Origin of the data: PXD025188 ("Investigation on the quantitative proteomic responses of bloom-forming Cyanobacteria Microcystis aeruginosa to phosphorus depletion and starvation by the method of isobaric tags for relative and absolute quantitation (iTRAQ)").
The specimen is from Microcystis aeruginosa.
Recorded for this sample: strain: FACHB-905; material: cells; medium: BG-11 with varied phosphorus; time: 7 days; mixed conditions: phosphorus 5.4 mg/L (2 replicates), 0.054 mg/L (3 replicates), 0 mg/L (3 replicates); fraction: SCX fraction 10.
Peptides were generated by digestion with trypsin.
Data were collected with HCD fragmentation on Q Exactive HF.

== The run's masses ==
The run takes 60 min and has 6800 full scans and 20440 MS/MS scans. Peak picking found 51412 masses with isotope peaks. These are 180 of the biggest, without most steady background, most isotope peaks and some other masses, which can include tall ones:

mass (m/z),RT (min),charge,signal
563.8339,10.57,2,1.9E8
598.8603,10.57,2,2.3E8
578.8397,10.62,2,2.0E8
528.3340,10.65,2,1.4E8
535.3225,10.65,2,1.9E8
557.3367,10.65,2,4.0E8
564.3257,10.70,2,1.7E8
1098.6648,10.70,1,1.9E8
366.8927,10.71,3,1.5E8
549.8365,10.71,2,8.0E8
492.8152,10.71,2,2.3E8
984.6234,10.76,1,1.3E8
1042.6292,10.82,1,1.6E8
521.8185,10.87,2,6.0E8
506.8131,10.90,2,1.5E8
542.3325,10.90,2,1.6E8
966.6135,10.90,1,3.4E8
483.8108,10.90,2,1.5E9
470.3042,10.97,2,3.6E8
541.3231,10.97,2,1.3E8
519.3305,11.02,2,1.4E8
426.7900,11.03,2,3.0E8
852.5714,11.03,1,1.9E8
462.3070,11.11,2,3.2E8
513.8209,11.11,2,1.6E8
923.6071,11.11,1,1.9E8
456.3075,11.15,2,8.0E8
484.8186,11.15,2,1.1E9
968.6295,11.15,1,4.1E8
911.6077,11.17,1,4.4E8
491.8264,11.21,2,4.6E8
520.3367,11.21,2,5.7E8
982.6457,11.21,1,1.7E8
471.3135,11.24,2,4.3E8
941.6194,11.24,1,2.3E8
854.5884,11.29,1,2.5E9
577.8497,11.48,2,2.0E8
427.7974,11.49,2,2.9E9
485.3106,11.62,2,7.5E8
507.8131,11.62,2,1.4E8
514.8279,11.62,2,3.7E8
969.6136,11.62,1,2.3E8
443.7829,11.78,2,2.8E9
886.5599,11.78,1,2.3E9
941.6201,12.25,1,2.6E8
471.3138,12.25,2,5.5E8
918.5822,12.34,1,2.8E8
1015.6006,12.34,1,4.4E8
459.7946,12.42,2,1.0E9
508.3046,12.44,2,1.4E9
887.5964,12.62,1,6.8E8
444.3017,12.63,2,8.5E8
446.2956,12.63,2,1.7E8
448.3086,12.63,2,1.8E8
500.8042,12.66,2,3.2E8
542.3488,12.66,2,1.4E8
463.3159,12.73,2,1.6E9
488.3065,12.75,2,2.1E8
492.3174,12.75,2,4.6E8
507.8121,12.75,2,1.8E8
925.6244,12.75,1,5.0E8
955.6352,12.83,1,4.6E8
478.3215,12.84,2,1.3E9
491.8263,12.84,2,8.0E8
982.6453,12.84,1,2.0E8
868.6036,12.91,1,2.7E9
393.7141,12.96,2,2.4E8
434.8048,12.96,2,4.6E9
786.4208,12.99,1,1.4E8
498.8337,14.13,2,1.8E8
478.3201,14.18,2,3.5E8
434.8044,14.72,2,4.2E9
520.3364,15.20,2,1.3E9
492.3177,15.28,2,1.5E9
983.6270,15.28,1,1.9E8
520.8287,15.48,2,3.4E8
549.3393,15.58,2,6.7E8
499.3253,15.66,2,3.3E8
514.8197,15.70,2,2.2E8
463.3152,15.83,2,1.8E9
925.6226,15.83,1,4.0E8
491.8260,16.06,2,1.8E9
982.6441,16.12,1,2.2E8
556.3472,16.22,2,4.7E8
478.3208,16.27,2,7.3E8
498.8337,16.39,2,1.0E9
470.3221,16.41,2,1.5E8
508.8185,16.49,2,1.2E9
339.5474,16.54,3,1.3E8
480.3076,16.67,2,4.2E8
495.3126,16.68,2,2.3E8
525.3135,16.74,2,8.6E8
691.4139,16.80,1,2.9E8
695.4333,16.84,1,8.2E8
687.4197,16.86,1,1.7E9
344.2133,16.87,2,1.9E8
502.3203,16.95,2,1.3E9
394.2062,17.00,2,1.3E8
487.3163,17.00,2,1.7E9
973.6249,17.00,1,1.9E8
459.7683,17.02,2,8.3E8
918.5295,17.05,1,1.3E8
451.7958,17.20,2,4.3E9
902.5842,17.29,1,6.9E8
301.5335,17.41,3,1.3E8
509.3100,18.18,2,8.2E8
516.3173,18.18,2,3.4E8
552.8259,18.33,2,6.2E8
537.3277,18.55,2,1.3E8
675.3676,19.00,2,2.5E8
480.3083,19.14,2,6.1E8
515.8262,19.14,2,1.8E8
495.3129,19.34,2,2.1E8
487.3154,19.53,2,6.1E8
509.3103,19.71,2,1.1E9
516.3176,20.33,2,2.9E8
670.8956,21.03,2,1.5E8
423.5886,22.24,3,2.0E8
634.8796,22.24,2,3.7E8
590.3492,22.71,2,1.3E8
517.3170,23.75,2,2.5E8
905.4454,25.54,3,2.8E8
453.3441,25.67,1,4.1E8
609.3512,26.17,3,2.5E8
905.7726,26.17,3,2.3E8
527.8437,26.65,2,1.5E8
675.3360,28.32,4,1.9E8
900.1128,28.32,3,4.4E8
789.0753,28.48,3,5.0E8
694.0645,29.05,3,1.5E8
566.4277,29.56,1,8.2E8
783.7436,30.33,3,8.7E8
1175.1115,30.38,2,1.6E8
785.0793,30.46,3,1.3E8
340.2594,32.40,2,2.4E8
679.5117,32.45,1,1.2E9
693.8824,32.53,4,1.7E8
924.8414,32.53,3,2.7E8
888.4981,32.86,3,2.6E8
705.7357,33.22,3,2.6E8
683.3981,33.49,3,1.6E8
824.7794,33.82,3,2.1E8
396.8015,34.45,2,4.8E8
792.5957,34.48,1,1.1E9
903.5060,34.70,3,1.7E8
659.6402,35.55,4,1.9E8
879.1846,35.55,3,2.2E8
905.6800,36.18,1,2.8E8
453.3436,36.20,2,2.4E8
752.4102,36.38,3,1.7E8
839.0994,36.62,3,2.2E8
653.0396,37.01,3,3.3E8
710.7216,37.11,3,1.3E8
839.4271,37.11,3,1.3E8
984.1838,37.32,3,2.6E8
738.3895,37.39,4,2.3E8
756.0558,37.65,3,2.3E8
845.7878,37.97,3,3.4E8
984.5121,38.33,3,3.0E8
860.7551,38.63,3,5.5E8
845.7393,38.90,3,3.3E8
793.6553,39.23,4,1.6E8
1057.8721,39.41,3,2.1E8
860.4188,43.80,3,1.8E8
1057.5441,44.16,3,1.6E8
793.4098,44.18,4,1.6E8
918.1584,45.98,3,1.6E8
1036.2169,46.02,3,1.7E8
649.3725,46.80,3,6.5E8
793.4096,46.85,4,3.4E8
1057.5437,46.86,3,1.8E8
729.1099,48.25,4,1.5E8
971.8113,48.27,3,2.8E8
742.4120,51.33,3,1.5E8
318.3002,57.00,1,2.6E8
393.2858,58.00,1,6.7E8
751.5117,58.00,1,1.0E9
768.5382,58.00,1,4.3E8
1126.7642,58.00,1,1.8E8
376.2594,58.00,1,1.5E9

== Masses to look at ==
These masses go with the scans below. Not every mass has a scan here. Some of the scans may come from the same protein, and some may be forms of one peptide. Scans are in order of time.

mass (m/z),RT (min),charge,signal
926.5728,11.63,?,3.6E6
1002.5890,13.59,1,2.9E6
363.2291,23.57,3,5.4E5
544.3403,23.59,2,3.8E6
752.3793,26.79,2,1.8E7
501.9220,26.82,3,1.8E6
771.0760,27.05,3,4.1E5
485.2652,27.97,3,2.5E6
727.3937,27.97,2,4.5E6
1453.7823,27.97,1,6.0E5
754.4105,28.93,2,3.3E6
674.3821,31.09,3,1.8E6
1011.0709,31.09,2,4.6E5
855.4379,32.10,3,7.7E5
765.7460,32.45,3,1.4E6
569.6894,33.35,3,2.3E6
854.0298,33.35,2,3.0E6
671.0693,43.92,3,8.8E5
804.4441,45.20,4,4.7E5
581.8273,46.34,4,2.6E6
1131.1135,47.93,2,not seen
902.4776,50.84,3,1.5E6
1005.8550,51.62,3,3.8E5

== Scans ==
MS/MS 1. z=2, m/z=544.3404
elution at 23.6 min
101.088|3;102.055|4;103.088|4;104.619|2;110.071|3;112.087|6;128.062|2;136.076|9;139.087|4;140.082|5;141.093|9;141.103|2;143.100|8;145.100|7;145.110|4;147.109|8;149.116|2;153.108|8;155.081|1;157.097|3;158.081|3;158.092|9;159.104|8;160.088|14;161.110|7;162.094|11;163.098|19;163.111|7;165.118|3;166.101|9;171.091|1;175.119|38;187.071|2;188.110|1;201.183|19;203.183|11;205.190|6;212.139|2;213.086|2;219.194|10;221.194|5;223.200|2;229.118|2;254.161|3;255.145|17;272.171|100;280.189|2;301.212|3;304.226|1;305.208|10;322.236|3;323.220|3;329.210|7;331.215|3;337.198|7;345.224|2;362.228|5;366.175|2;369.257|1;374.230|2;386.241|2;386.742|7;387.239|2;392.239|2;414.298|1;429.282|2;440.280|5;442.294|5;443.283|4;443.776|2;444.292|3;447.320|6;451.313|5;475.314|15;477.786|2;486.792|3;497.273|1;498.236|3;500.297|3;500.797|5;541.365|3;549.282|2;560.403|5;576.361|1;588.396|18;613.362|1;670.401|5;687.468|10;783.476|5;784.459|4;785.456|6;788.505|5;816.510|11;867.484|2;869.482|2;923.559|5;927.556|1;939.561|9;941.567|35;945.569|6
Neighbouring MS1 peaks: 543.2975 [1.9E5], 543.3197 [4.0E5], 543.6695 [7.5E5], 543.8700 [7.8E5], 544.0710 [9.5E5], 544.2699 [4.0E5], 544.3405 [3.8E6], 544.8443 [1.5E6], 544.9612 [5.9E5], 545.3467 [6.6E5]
Call: [iTRAQ8plex]-GLIVEPR 0.95
Source protein: CP12 polypeptide (MAE_46050, B0JUH9)
Peaks accounted for:
* 175.119 = y1 +R
* 272.171 = y2 +P
* 613.362 = y5 +IVE
* 362.228 = b1 +[iTRAQ8plex]-G
* 475.314 = b2 +L
* 588.396 = b3 +I
* 687.468 = b4 +V
* 816.510 = b5 +E
* 158.092 = y1-NH3
* 254.161 = y2-H2O
* 255.145 = y2-NH3
* 447.320 = a2
* 560.403 = a3
* 102.055 = Imm-E
* 112.087 = Imm-R-NH3

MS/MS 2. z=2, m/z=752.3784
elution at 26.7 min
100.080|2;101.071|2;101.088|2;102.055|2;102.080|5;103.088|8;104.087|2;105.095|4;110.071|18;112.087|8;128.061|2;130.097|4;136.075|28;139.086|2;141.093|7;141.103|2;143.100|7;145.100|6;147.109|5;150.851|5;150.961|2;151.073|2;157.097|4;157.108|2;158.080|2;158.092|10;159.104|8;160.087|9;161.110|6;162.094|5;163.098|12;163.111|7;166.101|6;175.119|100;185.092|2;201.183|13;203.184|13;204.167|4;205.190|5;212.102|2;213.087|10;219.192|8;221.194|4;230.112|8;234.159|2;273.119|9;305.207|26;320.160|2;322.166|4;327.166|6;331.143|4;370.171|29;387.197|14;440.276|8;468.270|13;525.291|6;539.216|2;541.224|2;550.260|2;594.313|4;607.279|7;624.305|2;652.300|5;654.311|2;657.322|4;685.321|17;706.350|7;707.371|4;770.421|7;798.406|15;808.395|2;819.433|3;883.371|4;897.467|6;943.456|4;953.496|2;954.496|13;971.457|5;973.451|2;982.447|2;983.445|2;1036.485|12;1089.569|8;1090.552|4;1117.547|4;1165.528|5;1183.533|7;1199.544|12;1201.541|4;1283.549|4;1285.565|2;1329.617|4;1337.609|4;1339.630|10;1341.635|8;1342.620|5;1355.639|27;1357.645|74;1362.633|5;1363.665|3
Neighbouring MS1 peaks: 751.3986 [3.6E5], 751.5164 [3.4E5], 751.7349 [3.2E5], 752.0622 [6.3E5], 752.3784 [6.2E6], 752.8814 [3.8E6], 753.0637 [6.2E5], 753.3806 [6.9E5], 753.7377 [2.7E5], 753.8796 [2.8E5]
Call: [iTRAQ8plex]-YGC[Carbamidomethyl]IVGYPDR 0.99
Source protein: Porin type major outer membrane protein (MAE_06090, B0JPC0)
Peaks accounted for:
* 175.119 = y1 +R
* 387.197 = y3 +PD
* 550.260 = y4 +Y
* 607.279 = y5 +G
* 706.350 = y6 +V
* 819.433 = y7 +I
* 1036.485 = y9 +GC[Carbamidomethyl]
* 468.270 = b1 +[iTRAQ8plex]-Y
* 525.291 = b2 +G
* 685.321 = b3 +C[Carbamidomethyl]
* 798.406 = b4 +I
* 897.467 = b5 +V
* 954.496 = b6 +G
* 1117.547 = b7 +Y
* 1329.617 = b9 +PD
* 157.108 = y1-H2O
* 158.092 = y1-NH3
* 273.119 = y2-NH3
* 370.171 = y3-NH3
* 440.276 = a1
* 657.322 = a3
* 1089.569 = a7
* 320.160 = internal VGY
* 331.143 = internal GC[Carbamidomethyl]I
* 112.087 = Imm-R-NH3
* 136.075 = Imm-Y

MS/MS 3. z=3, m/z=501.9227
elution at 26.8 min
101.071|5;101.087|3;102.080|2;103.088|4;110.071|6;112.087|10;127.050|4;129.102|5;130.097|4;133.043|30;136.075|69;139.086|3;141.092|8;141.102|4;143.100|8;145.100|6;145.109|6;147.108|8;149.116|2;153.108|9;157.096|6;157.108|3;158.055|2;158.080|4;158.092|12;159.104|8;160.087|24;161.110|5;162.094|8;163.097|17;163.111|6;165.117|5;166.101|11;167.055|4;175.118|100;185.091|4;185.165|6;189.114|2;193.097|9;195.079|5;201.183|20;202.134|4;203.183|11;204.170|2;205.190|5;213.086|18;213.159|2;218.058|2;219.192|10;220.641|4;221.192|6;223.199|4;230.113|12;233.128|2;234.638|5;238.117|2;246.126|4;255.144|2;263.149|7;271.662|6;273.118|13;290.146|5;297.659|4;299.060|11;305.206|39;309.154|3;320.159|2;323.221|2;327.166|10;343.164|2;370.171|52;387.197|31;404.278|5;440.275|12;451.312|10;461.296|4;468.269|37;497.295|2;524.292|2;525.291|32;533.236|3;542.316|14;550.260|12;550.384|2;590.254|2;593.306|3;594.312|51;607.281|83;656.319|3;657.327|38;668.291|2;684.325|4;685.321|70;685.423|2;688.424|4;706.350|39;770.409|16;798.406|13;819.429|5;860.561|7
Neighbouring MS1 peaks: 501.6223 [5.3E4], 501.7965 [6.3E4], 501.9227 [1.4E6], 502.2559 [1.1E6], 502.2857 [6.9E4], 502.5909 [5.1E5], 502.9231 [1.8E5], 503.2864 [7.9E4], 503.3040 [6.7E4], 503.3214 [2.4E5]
Same neutral mass as scan 2, at another charge and at about the same time. The peaks in common include that scan's b3, b4, y1, y3, y4, y5, y6 and y7.
Call: [iTRAQ8plex]-YGC[Carbamidomethyl]IVGYPDR 0.99
Source protein: Porin type major outer membrane protein (MAE_06090, B0JPC0)
Peaks accounted for:
* 175.118 = y1 +R
* 290.146 = y2 +D
* 387.197 = y3 +P
* 550.260 = y4 +Y
* 607.281 = y5 +G
* 706.350 = y6 +V
* 819.429 = y7 +I
* 468.269 = b1 +[iTRAQ8plex]-Y
* 525.291 = b2 +G
* 685.321 = b3 +C[Carbamidomethyl]
* 798.406 = b4 +I
* 157.108 = y1-H2O
* 158.092 = y1-NH3
* 273.118 = y2-NH3
* 370.171 = y3-NH3
* 533.236 = y4-NH3
* 590.254 = y5-NH3
* 440.275 = a1
* 497.295 = a2
* 657.327 = a3
* 770.409 = a4
* 129.102 = internal VG-CO
* 157.096 = internal VG
* 185.091 = internal PD-CO
* 185.165 = internal IV-CO
* 213.086 = internal PD
* 213.159 = internal IV
* 218.058 = internal GC[Carbamidomethyl]
* 320.159 = internal VGY
* 112.087 = Imm-R-NH3
* 133.043 = Imm-C(cam)
* 136.075 = Imm-Y

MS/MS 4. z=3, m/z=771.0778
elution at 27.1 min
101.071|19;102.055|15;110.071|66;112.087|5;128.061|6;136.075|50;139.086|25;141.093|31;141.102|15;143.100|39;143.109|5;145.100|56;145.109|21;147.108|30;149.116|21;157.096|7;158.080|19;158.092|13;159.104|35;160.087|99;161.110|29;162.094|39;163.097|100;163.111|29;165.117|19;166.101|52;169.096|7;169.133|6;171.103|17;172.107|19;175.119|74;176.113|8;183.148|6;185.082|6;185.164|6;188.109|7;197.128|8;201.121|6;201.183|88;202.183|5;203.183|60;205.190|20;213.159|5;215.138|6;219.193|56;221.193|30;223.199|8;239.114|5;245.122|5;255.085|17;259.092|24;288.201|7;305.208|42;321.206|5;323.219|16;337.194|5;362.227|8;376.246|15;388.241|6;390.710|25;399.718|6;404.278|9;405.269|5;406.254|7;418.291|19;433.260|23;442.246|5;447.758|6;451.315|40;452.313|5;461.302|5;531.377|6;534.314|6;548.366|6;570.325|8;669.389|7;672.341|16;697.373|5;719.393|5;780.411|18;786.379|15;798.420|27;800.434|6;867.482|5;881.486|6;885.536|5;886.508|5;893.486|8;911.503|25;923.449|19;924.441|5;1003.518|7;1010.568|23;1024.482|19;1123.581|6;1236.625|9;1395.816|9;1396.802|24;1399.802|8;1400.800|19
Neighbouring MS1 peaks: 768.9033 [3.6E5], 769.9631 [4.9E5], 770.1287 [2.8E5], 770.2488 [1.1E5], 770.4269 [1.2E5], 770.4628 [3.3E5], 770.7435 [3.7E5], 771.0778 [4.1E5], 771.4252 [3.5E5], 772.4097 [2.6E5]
Call: [iTRAQ8plex]-TQYTIVIVTHNM[Oxidation]QQASR isolated at M+1 0.65
Source protein: Phosphate transport ATP-binding protein (pstB2, B0JWH6), if the peptide is right
Peaks accounted for:
* 175.119 = y1 +R
* 406.254 = b1 +[iTRAQ8plex]-T
* 534.314 = b2 +Q
* 697.373 = b3 +Y
* 798.420 = b4 +T
* 911.503 = b5 +I
* 1010.568 = b6 +V
* 158.092 = y1-NH3
* 245.122 = y2-NH3
* 786.379 = y7-CH4SO
* 1024.482 = y9-CH4SO
* 1236.625 = y11-CH4SO
* 780.411 = b4-H2O
* 893.486 = b5-H2O
* 101.071 = Imm-Q
* 110.071 = Imm-H
* 112.087 = Imm-R-NH3
* 136.075 = Imm-Y
* 305.208 = cleaved tag

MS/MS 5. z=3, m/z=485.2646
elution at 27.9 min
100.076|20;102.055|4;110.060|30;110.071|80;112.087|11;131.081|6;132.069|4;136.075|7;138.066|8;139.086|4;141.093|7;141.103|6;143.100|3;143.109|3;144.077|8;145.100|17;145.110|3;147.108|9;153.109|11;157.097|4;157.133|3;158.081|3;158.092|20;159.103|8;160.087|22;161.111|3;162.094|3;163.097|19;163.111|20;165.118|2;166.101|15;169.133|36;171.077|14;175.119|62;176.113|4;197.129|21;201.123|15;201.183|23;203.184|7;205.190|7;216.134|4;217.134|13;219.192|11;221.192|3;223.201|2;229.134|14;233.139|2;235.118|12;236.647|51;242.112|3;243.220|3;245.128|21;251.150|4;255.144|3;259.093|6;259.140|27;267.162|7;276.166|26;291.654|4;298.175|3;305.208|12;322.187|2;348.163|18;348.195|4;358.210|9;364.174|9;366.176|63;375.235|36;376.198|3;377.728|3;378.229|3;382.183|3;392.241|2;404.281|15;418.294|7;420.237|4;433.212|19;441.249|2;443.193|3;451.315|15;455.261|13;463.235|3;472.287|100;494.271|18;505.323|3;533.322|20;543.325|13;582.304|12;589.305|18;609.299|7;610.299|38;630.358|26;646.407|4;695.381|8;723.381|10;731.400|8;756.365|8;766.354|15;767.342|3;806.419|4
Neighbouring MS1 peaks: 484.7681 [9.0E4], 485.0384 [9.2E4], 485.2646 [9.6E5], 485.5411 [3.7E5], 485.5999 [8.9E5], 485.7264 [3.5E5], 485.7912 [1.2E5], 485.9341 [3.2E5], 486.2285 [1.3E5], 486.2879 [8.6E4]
Call: DLHPFITSAPVTR 0.99
Source protein: Uncharacterized AAA domain-containing protein ycf46 (MAE_26800, B0JIK4)
Peaks accounted for:
* 175.119 = y1 +R
* 276.166 = y2 +T
* 375.235 = y3 +V
* 472.287 = y4 +P
* 236.647 = y4 2+
* 543.325 = y5 +A
* 630.358 = y6 +S
* 731.400 = y7 +T
* 366.176 = b3 +DLH
* 610.299 = b5 +PF
* 723.381 = b6 +I
* 158.092 = y1-NH3
* 259.140 = y2-NH3
* 358.210 = y3-NH3
* 455.261 = y4-NH3
* 348.163 = b3-H2O
* 806.419 = b7-H2O
* 201.123 = a2
* 582.304 = a5
* 169.133 = internal PV-CO
* 197.129 = internal PV
* 217.134 = internal PF-CO
* 235.118 = internal HP
* 245.128 = internal PF
* 251.150 = internal LH
* 298.175 = internal PVT
* 110.071 = Imm-H
* 112.087 = Imm-R-NH3

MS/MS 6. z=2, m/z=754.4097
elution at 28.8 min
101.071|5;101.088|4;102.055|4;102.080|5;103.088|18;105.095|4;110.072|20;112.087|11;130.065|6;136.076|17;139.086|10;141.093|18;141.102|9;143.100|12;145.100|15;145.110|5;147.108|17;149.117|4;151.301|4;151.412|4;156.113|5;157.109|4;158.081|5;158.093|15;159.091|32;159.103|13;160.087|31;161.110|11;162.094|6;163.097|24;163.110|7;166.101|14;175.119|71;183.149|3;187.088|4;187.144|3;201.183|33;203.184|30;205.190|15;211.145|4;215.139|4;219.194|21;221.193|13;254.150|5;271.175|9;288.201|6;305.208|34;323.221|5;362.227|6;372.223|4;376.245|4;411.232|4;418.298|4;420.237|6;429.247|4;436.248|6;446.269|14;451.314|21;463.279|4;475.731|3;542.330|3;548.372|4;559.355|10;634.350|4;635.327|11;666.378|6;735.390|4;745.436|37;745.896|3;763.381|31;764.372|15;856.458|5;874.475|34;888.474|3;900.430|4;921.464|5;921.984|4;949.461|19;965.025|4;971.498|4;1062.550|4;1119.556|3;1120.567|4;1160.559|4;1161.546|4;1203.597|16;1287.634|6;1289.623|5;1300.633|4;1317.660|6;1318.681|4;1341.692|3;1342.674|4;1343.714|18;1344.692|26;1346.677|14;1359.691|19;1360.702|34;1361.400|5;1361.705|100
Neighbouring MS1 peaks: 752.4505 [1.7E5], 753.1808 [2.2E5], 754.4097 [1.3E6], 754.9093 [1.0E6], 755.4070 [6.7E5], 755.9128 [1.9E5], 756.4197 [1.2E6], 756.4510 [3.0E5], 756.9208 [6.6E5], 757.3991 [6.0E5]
Call: [iTRAQ8plex]-GTGNEWIGTLR 0.99
Source protein: Porin type major outer membrane protein (MAE_06090, B0JPC0)
Peaks accounted for:
* 175.119 = y1 +R
* 288.201 = y2 +L
* 446.269 = y4 +GT
* 559.355 = y5 +I
* 745.436 = y6 +W
* 874.475 = y7 +E
* 463.279 = b2 +[iTRAQ8plex]-GT
* 634.350 = b4 +GN
* 763.381 = b5 +E
* 949.461 = b6 +W
* 1062.550 = b7 +I
* 1119.556 = b8 +G
* 157.109 = y1-H2O
* 158.093 = y1-NH3
* 271.175 = y2-NH3
* 372.223 = y3-NH3
* 429.247 = y4-NH3
* 542.330 = y5-NH3
* 856.458 = y7-H2O
* 971.498 = y8-NH3
* 1203.597 = b9-NH3
* 735.390 = a5
* 921.464 = a6
* 745.896 = precursor-NH3 2+
* 102.055 = Imm-E
* 112.087 = Imm-R-NH3
* 159.091 = Imm-W
* 1120.567 = b8 iso1

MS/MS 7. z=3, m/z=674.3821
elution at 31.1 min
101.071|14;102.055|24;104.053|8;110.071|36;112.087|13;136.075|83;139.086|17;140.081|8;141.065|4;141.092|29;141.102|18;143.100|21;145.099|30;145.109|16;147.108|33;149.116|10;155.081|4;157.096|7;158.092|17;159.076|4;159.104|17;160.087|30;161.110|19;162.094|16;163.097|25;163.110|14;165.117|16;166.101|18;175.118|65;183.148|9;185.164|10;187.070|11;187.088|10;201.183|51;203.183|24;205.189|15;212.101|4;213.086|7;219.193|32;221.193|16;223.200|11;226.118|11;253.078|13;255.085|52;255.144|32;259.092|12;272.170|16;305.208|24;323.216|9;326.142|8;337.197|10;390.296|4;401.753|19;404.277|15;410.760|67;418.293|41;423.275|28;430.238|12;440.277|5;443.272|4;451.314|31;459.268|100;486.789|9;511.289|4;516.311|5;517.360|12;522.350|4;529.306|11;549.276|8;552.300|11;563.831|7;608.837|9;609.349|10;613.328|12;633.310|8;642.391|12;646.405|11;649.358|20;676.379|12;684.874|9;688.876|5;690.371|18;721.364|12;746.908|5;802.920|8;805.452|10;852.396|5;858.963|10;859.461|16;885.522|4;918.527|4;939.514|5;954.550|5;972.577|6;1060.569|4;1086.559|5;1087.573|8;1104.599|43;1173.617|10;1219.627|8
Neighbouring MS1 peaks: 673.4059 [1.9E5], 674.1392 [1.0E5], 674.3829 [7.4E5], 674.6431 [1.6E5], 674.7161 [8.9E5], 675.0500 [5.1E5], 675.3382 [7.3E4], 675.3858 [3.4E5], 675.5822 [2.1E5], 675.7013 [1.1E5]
Call: [iTRAQ8plex]-IVERN[Deamidated]GELYLVGTPR 0.99
Source protein: SLH domain-containing protein (MAE_43600, B0JSM4)
Peaks accounted for:
* 175.118 = y1 +R
* 272.170 = y2 +P
* 430.238 = y4 +GT
* 529.306 = y5 +V
* 642.391 = y6 +L
* 805.452 = y7 +Y
* 918.527 = y8 +L
* 1104.599 = y10 +GE
* 1219.627 = y11 +N[Deamidated]
* 418.293 = b1 +[iTRAQ8plex]-I
* 517.360 = b2 +V
* 646.405 = b3 +E
* 401.753 = b4 2+ +R
* 459.268 = b5 2+ +N[Deamidated]
* 552.300 = b7 2+ +GE
* 608.837 = b8 2+ +L
* 690.371 = b9 2+ +Y
* 746.908 = b10 2+ +L
* 158.092 = y1-NH3
* 255.144 = y2-NH3
* 511.289 = y5-H2O
* 1087.573 = y10-NH3
* 1086.559 = b7-NH3
* 390.296 = a1
* 102.055 = Imm-E
* 112.087 = Imm-R-NH3
* 136.075 = Imm-Y
* 305.208 = cleaved tag

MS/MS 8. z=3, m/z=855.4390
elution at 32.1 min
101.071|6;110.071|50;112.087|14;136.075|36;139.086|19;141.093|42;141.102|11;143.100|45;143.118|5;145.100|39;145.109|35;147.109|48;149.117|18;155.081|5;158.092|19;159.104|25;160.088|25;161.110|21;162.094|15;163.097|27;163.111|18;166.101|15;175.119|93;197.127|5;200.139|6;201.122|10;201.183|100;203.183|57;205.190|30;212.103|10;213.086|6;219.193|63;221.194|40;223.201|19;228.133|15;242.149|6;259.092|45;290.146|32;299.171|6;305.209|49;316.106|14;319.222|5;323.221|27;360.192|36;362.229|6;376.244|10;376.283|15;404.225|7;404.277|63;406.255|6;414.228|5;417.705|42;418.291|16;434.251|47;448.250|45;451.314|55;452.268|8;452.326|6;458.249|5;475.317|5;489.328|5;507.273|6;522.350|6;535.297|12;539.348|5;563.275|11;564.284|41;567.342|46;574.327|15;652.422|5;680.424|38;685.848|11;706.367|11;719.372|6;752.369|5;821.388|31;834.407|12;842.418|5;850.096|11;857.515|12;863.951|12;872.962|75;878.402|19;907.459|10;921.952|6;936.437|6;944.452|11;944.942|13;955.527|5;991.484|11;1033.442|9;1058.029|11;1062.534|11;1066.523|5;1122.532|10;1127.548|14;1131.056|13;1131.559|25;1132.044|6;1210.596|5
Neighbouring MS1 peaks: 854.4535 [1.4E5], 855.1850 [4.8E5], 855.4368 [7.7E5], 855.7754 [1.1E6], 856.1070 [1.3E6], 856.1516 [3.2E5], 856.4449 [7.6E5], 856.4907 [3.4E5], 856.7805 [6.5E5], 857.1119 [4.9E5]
Call: [iTRAQ8plex]-ETGNNGIAINLLTDDRDSVSR 0.90
Source protein: NlpC/P60 domain-containing protein (MAE_23360, B0JH06)
Peaks accounted for:
* 175.119 = y1 +R
* 448.250 = y4 +SVS
* 563.275 = y5 +D
* 719.372 = y6 +R
* 360.192 = y6 2+
* 834.407 = y7 +D
* 417.705 = y7 2+
* 872.962 = y16 2+
* 434.251 = b1 +[iTRAQ8plex]-E
* 535.297 = b2 +T
* 706.367 = b4 +GN
* 158.092 = y1-NH3
* 1033.442 = y9-NH3
* 863.951 = y16-H2O 2+
* 406.255 = a1
* 242.149 = internal GIA
* 299.171 = internal AIN
* 112.087 = Imm-R-NH3
* 305.209 = cleaved tag

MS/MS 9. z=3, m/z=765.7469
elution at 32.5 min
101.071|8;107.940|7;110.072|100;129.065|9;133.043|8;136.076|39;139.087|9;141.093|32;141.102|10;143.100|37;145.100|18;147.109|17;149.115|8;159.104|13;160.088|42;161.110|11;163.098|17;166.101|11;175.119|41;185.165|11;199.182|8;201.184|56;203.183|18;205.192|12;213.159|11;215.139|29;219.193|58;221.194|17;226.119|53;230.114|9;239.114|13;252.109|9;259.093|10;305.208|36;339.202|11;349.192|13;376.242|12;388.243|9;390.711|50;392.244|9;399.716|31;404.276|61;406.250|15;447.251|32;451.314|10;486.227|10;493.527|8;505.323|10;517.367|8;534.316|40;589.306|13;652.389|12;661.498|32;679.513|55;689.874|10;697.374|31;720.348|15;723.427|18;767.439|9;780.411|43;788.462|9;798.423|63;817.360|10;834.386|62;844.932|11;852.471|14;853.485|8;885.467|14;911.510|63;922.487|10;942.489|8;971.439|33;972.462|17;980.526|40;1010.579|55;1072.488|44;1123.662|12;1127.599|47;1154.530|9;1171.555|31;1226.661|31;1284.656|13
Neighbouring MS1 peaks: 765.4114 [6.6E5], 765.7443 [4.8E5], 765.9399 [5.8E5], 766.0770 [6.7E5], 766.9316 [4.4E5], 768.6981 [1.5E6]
Call: [iTRAQ8plex]-TQYTIVIVTHNMQQASR isolated at M+1 0.99
Source protein: Phosphate transport ATP-binding protein (pstB2, B0JWH6)
Peaks accounted for:
* 175.119 = y1 +R
* 589.306 = y5
* 720.348 = y6 +M
* 834.386 = y7 +N
* 971.439 = y8 +H
* 486.227 = y8 2+
* 1072.488 = y9 +T
* 1171.555 = y10 +V
* 1284.656 = y11 +I
* 534.316 = b2 +[iTRAQ8plex]-TQ
* 697.374 = b3 +Y
* 798.423 = b4 +T
* 911.510 = b5 +I
* 1010.579 = b6 +V
* 1123.662 = b7 +I
* 817.360 = y7-NH3
* 1154.530 = y10-NH3
* 780.411 = b4-H2O
* 101.071 = Imm-Q
* 110.072 = Imm-H
* 136.076 = Imm-Y

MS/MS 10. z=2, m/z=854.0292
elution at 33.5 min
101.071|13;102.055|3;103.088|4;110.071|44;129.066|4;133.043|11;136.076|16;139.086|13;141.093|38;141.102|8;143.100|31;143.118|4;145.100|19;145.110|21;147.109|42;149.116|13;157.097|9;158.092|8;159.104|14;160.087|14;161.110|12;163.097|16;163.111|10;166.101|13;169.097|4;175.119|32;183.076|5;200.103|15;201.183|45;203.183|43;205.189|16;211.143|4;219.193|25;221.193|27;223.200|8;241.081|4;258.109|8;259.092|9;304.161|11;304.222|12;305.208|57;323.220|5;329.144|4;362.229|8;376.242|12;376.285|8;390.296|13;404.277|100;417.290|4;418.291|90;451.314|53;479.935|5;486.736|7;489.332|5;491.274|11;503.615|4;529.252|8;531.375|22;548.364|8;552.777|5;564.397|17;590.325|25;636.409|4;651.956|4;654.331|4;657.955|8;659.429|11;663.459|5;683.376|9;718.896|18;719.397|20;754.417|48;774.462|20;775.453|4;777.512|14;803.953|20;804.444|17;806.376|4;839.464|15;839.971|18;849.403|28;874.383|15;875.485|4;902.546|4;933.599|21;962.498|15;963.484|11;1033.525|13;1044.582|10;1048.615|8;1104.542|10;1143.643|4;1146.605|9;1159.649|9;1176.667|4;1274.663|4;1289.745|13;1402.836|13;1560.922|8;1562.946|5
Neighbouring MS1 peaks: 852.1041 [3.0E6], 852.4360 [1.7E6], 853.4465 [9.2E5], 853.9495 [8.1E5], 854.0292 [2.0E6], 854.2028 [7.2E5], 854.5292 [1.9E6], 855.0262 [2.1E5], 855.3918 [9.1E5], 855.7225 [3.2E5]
Call: [iTRAQ8plex]-LIQDGVNVLK[iTRAQ8plex] 0.99
Source protein: Porin type major outer membrane protein (MAE_06090, B0JPC0)
Peaks accounted for:
* 451.314 = y1 +K[iTRAQ8plex]
* 564.397 = y2 +L
* 663.459 = y3 +V
* 777.512 = y4 +N
* 933.599 = y6 +GV
* 1048.615 = y7 +D
* 1176.667 = y8 +Q
* 1289.745 = y9 +I
* 418.291 = b1 +[iTRAQ8plex]-L
* 531.375 = b2 +I
* 659.429 = b3 +Q
* 774.462 = b4 +D
* 1044.582 = b7 +GVN
* 1143.643 = b8 +V
* 1159.649 = y8-NH3
* 390.296 = a1
* 101.071 = Imm-Q
* 305.208 = cleaved tag

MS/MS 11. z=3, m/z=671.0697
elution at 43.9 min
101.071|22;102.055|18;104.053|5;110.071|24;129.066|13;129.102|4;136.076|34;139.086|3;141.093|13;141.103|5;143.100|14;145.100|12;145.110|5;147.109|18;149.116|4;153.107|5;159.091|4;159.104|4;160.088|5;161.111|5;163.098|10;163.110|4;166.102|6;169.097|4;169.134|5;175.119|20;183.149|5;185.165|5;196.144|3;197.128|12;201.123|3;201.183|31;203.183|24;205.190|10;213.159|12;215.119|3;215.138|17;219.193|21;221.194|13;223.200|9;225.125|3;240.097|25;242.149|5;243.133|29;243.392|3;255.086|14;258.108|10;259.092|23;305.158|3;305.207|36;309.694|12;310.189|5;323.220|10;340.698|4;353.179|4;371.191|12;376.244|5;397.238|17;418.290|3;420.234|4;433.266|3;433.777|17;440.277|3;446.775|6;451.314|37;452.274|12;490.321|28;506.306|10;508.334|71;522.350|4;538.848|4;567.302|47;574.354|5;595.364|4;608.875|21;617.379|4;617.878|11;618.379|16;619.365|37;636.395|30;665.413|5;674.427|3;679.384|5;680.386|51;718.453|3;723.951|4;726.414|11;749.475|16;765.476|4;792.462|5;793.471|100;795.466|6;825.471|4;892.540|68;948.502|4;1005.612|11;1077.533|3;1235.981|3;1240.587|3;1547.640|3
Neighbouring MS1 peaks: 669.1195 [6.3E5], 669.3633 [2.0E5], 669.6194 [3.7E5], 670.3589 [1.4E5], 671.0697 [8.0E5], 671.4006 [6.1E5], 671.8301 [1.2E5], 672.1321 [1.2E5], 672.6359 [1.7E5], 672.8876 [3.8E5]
Call: [iTRAQ8plex]-FDLLVLEQIQGK[iTRAQ8plex] 0.99
Source protein: SLH domain-containing protein (MAE_43600, B0JSM4)
Peaks accounted for:
* 451.314 = y1 +K[iTRAQ8plex]
* 508.334 = y2 +G
* 636.395 = y3 +Q
* 749.475 = y4 +I
* 452.274 = b1 +[iTRAQ8plex]-F
* 567.302 = b2 +D
* 680.386 = b3 +L
* 793.471 = b4 +L
* 892.540 = b5 +V
* 1005.612 = b6 +L
* 490.321 = y2-H2O
* 618.379 = y3-H2O
* 619.365 = y3-NH3
* 310.189 = y3-NH3 2+
* 765.476 = a4
* 353.179 = internal LEQ-H2O
* 371.191 = internal LEQ
* 101.071 = Imm-Q
* 102.055 = Imm-E
* 305.207 = cleaved tag

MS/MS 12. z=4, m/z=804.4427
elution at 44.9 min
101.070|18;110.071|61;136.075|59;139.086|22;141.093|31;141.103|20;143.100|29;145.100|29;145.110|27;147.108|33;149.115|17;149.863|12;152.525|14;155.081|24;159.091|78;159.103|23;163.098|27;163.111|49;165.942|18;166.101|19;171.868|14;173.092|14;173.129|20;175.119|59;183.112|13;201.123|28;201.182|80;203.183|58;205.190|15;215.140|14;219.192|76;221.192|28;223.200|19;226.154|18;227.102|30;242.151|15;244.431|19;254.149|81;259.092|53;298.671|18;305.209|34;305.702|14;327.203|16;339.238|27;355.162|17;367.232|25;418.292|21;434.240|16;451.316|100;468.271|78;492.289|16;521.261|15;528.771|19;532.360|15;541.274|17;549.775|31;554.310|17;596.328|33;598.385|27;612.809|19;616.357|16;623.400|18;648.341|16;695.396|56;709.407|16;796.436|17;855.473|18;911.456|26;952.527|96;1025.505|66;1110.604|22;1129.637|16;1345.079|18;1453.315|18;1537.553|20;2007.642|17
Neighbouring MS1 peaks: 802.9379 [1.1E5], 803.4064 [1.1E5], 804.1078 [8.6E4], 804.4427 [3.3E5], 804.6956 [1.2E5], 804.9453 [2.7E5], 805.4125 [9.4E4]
Call: [iTRAQ8plex]-YQVTDNISITPGVIWISAPEQFK[iTRAQ8plex] 0.90
Source protein: Porin type major outer membrane protein (MAE_06090, B0JPC0)
Peaks accounted for:
* 451.316 = y1 +K[iTRAQ8plex]
* 598.385 = y2 +F
* 855.473 = y4 +EQ
* 952.527 = y5 +P
* 1110.604 = y7 +SA
* 468.271 = b1 +[iTRAQ8plex]-Y
* 596.328 = b2 +Q
* 695.396 = b3 +V
* 796.436 = b4 +T
* 911.456 = b5 +D
* 1025.505 = b6 +N
* 709.407 = y3-NH3
* 254.149 = internal PGV
* 367.232 = internal PGVI
* 101.070 = Imm-Q
* 136.075 = Imm-Y
* 159.091 = Imm-W
* 305.209 = cleaved tag

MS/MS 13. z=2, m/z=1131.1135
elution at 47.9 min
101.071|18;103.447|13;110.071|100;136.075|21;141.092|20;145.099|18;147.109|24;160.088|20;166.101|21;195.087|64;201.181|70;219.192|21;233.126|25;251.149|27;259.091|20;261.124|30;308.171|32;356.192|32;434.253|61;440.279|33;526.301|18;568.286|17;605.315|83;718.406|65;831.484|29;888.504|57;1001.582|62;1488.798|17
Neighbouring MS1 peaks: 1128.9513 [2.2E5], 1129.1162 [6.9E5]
Call: [iTRAQ8plex]-EGNILGLFAGAQPYIGHLS 0.90
Source protein: Porin type major outer membrane protein (MAE_06090, B0JPC0)
Peaks accounted for:
* 356.192 = y3 +HLS
* 526.301 = y5 +IG
* 434.253 = b1 +[iTRAQ8plex]-E
* 605.315 = b3 +GN
* 718.406 = b4 +I
* 831.484 = b5 +L
* 888.504 = b6 +G
* 1001.582 = b7 +L
* 195.087 = internal GH
* 233.126 = internal PY-CO
* 251.149 = internal HL
* 261.124 = internal PY
* 308.171 = internal IGH
* 568.286 = internal PYIGH
* 101.071 = Imm-Q
* 110.071 = Imm-H
* 136.075 = Imm-Y

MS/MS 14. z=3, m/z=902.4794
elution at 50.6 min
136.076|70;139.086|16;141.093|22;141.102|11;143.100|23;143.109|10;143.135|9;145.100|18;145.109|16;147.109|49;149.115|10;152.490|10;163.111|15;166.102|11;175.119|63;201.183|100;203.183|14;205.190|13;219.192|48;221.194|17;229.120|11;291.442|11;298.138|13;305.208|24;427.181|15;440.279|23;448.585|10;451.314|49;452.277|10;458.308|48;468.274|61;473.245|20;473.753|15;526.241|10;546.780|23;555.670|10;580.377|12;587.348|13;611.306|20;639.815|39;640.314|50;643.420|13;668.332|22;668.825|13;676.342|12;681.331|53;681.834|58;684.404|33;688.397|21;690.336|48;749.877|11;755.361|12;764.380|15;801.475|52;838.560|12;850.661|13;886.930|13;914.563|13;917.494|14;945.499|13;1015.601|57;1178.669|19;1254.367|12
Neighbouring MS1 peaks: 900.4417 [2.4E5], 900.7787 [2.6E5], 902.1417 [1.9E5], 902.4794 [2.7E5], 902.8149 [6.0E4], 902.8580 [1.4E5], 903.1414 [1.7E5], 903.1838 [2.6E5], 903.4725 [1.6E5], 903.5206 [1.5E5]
Call: [iTRAQ8plex]-REPEEFEGTFYTLLTEGLIR isolated at M+1 0.99
Source protein: Carboxypeptidase A2 (MAE_15810, B0JV69)
Peaks accounted for:
* 175.119 = y1 +R
* 458.308 = y4 +GLI
* 587.348 = y5 +E
* 688.397 = y6 +T
* 801.475 = y7 +L
* 914.563 = y8 +L
* 1015.601 = y9 +T
* 1178.669 = y10 +Y
* 945.499 = b5
* 473.245 = b5 2+
* 546.780 = b6 2+ +F
* 611.306 = b7 2+ +E
* 639.815 = b8 2+ +G
* 690.336 = b9 2+ +T
* 681.331 = b9-H2O 2+
* 681.834 = b9-NH3 2+
* 755.361 = b10-NH3 2+
* 886.930 = b12-H2O 2+
* 917.494 = a5
* 136.076 = Imm-Y
* 640.314 = b8 2+ iso1

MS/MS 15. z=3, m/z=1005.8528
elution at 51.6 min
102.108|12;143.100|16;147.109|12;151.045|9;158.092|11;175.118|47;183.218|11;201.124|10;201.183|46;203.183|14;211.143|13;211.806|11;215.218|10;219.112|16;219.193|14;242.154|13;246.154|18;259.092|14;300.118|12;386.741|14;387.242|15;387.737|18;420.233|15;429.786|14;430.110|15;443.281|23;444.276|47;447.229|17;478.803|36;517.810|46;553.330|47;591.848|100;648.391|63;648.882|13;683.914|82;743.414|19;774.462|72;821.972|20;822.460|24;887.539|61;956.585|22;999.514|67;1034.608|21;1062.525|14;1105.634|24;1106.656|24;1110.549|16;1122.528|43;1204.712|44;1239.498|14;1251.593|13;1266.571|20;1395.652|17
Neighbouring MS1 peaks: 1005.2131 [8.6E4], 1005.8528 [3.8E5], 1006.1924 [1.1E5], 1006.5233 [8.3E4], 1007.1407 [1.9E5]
Call: [iTRAQ8plex]-LAGEVIFAVTDTVGAGSPASQAAMQYR isolated at M+1 0.90
Source protein: Porin type major outer membrane protein (MAE_06090, B0JPC0)
Peaks accounted for:
* 175.118 = y1 +R
* 1122.528 = y10
* 1266.571 = y12 +GS
* 774.462 = b5
* 887.539 = b6 +I
* 1034.608 = b7 +F
* 1105.634 = b8 +A
* 1204.712 = b9 +V
* 158.092 = y1-NH3
* 999.514 = precursor-H2O 3+

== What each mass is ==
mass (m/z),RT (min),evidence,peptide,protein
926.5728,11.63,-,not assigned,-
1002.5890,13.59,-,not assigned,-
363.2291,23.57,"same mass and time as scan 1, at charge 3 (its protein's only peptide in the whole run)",[iTRAQ8plex]-GLIVEPR,CP12 polypeptide (B0JUH9) (rests on one peptide)
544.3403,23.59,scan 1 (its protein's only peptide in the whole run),[iTRAQ8plex]-GLIVEPR,CP12 polypeptide (B0JUH9) (rests on one peptide)
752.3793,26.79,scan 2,[iTRAQ8plex]-YGC[Carbamidomethyl]IVGYPDR,Porin type major outer membrane protein (B0JPC0)
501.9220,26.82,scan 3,[iTRAQ8plex]-YGC[Carbamidomethyl]IVGYPDR,Porin type major outer membrane protein (B0JPC0)
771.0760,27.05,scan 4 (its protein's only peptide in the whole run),[iTRAQ8plex]-TQYTIVIVTHNM[Oxidation]QQASR isolated at M+1 (uncertain),"pstB2, if the peptide is right (rests on one peptide)"
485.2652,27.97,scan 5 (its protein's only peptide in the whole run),DLHPFITSAPVTR,Uncharacterized AAA domain-containing protein ycf46 (B0JIK4) (rests on one peptide)
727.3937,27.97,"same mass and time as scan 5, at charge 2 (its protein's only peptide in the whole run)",DLHPFITSAPVTR,Uncharacterized AAA domain-containing protein ycf46 (B0JIK4) (rests on one peptide)
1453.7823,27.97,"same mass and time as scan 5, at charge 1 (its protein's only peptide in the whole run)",DLHPFITSAPVTR,Uncharacterized AAA domain-containing protein ycf46 (B0JIK4) (rests on one peptide)
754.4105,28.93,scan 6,[iTRAQ8plex]-GTGNEWIGTLR,Porin type major outer membrane protein (B0JPC0)
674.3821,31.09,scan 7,[iTRAQ8plex]-IVERN[Deamidated]GELYLVGTPR,SLH domain-containing protein (B0JSM4)
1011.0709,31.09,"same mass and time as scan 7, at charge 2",[iTRAQ8plex]-IVERN[Deamidated]GELYLVGTPR,SLH domain-containing protein (B0JSM4)
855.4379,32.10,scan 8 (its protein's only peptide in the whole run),[iTRAQ8plex]-ETGNNGIAINLLTDDRDSVSR,NlpC/P60 domain-containing protein (B0JH06) (rests on one peptide)
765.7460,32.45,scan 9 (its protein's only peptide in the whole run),[iTRAQ8plex]-TQYTIVIVTHNMQQASR isolated at M+1,pstB2 (rests on one peptide)
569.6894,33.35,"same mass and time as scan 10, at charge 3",[iTRAQ8plex]-LIQDGVNVLK[iTRAQ8plex],Porin type major outer membrane protein (B0JPC0)
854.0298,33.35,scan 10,[iTRAQ8plex]-LIQDGVNVLK[iTRAQ8plex],Porin type major outer membrane protein (B0JPC0)
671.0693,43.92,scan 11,[iTRAQ8plex]-FDLLVLEQIQGK[iTRAQ8plex],SLH domain-containing protein (B0JSM4)
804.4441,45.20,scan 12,[iTRAQ8plex]-YQVTDNISITPGVIWISAPEQFK[iTRAQ8plex],Porin type major outer membrane protein (B0JPC0)
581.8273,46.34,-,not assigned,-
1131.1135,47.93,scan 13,[iTRAQ8plex]-EGNILGLFAGAQPYIGHLS,Porin type major outer membrane protein (B0JPC0)
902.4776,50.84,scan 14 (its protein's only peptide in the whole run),[iTRAQ8plex]-REPEEFEGTFYTLLTEGLIR isolated at M+1,Carboxypeptidase A2 (B0JV69) (rests on one peptide)
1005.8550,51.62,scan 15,[iTRAQ8plex]-LAGEVIFAVTDTVGAGSPASQAAMQYR isolated at M+1,Porin type major outer membrane protein (B0JPC0)

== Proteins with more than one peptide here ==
- Scans 2, 3, 6, 10, 12, 13 and 15: 6 peptides of Porin type major outer membrane protein (MAE_06090, B0JPC0). These scans cover residues 106-115, 142-151, 196-222, 538-556 and 578-611 of its 616 residues.
- Scans 7 and 11: 2 peptides of SLH domain-containing protein (MAE_43600, B0JSM4). These scans cover residues 47-58 and 111-125 of its 396 residues.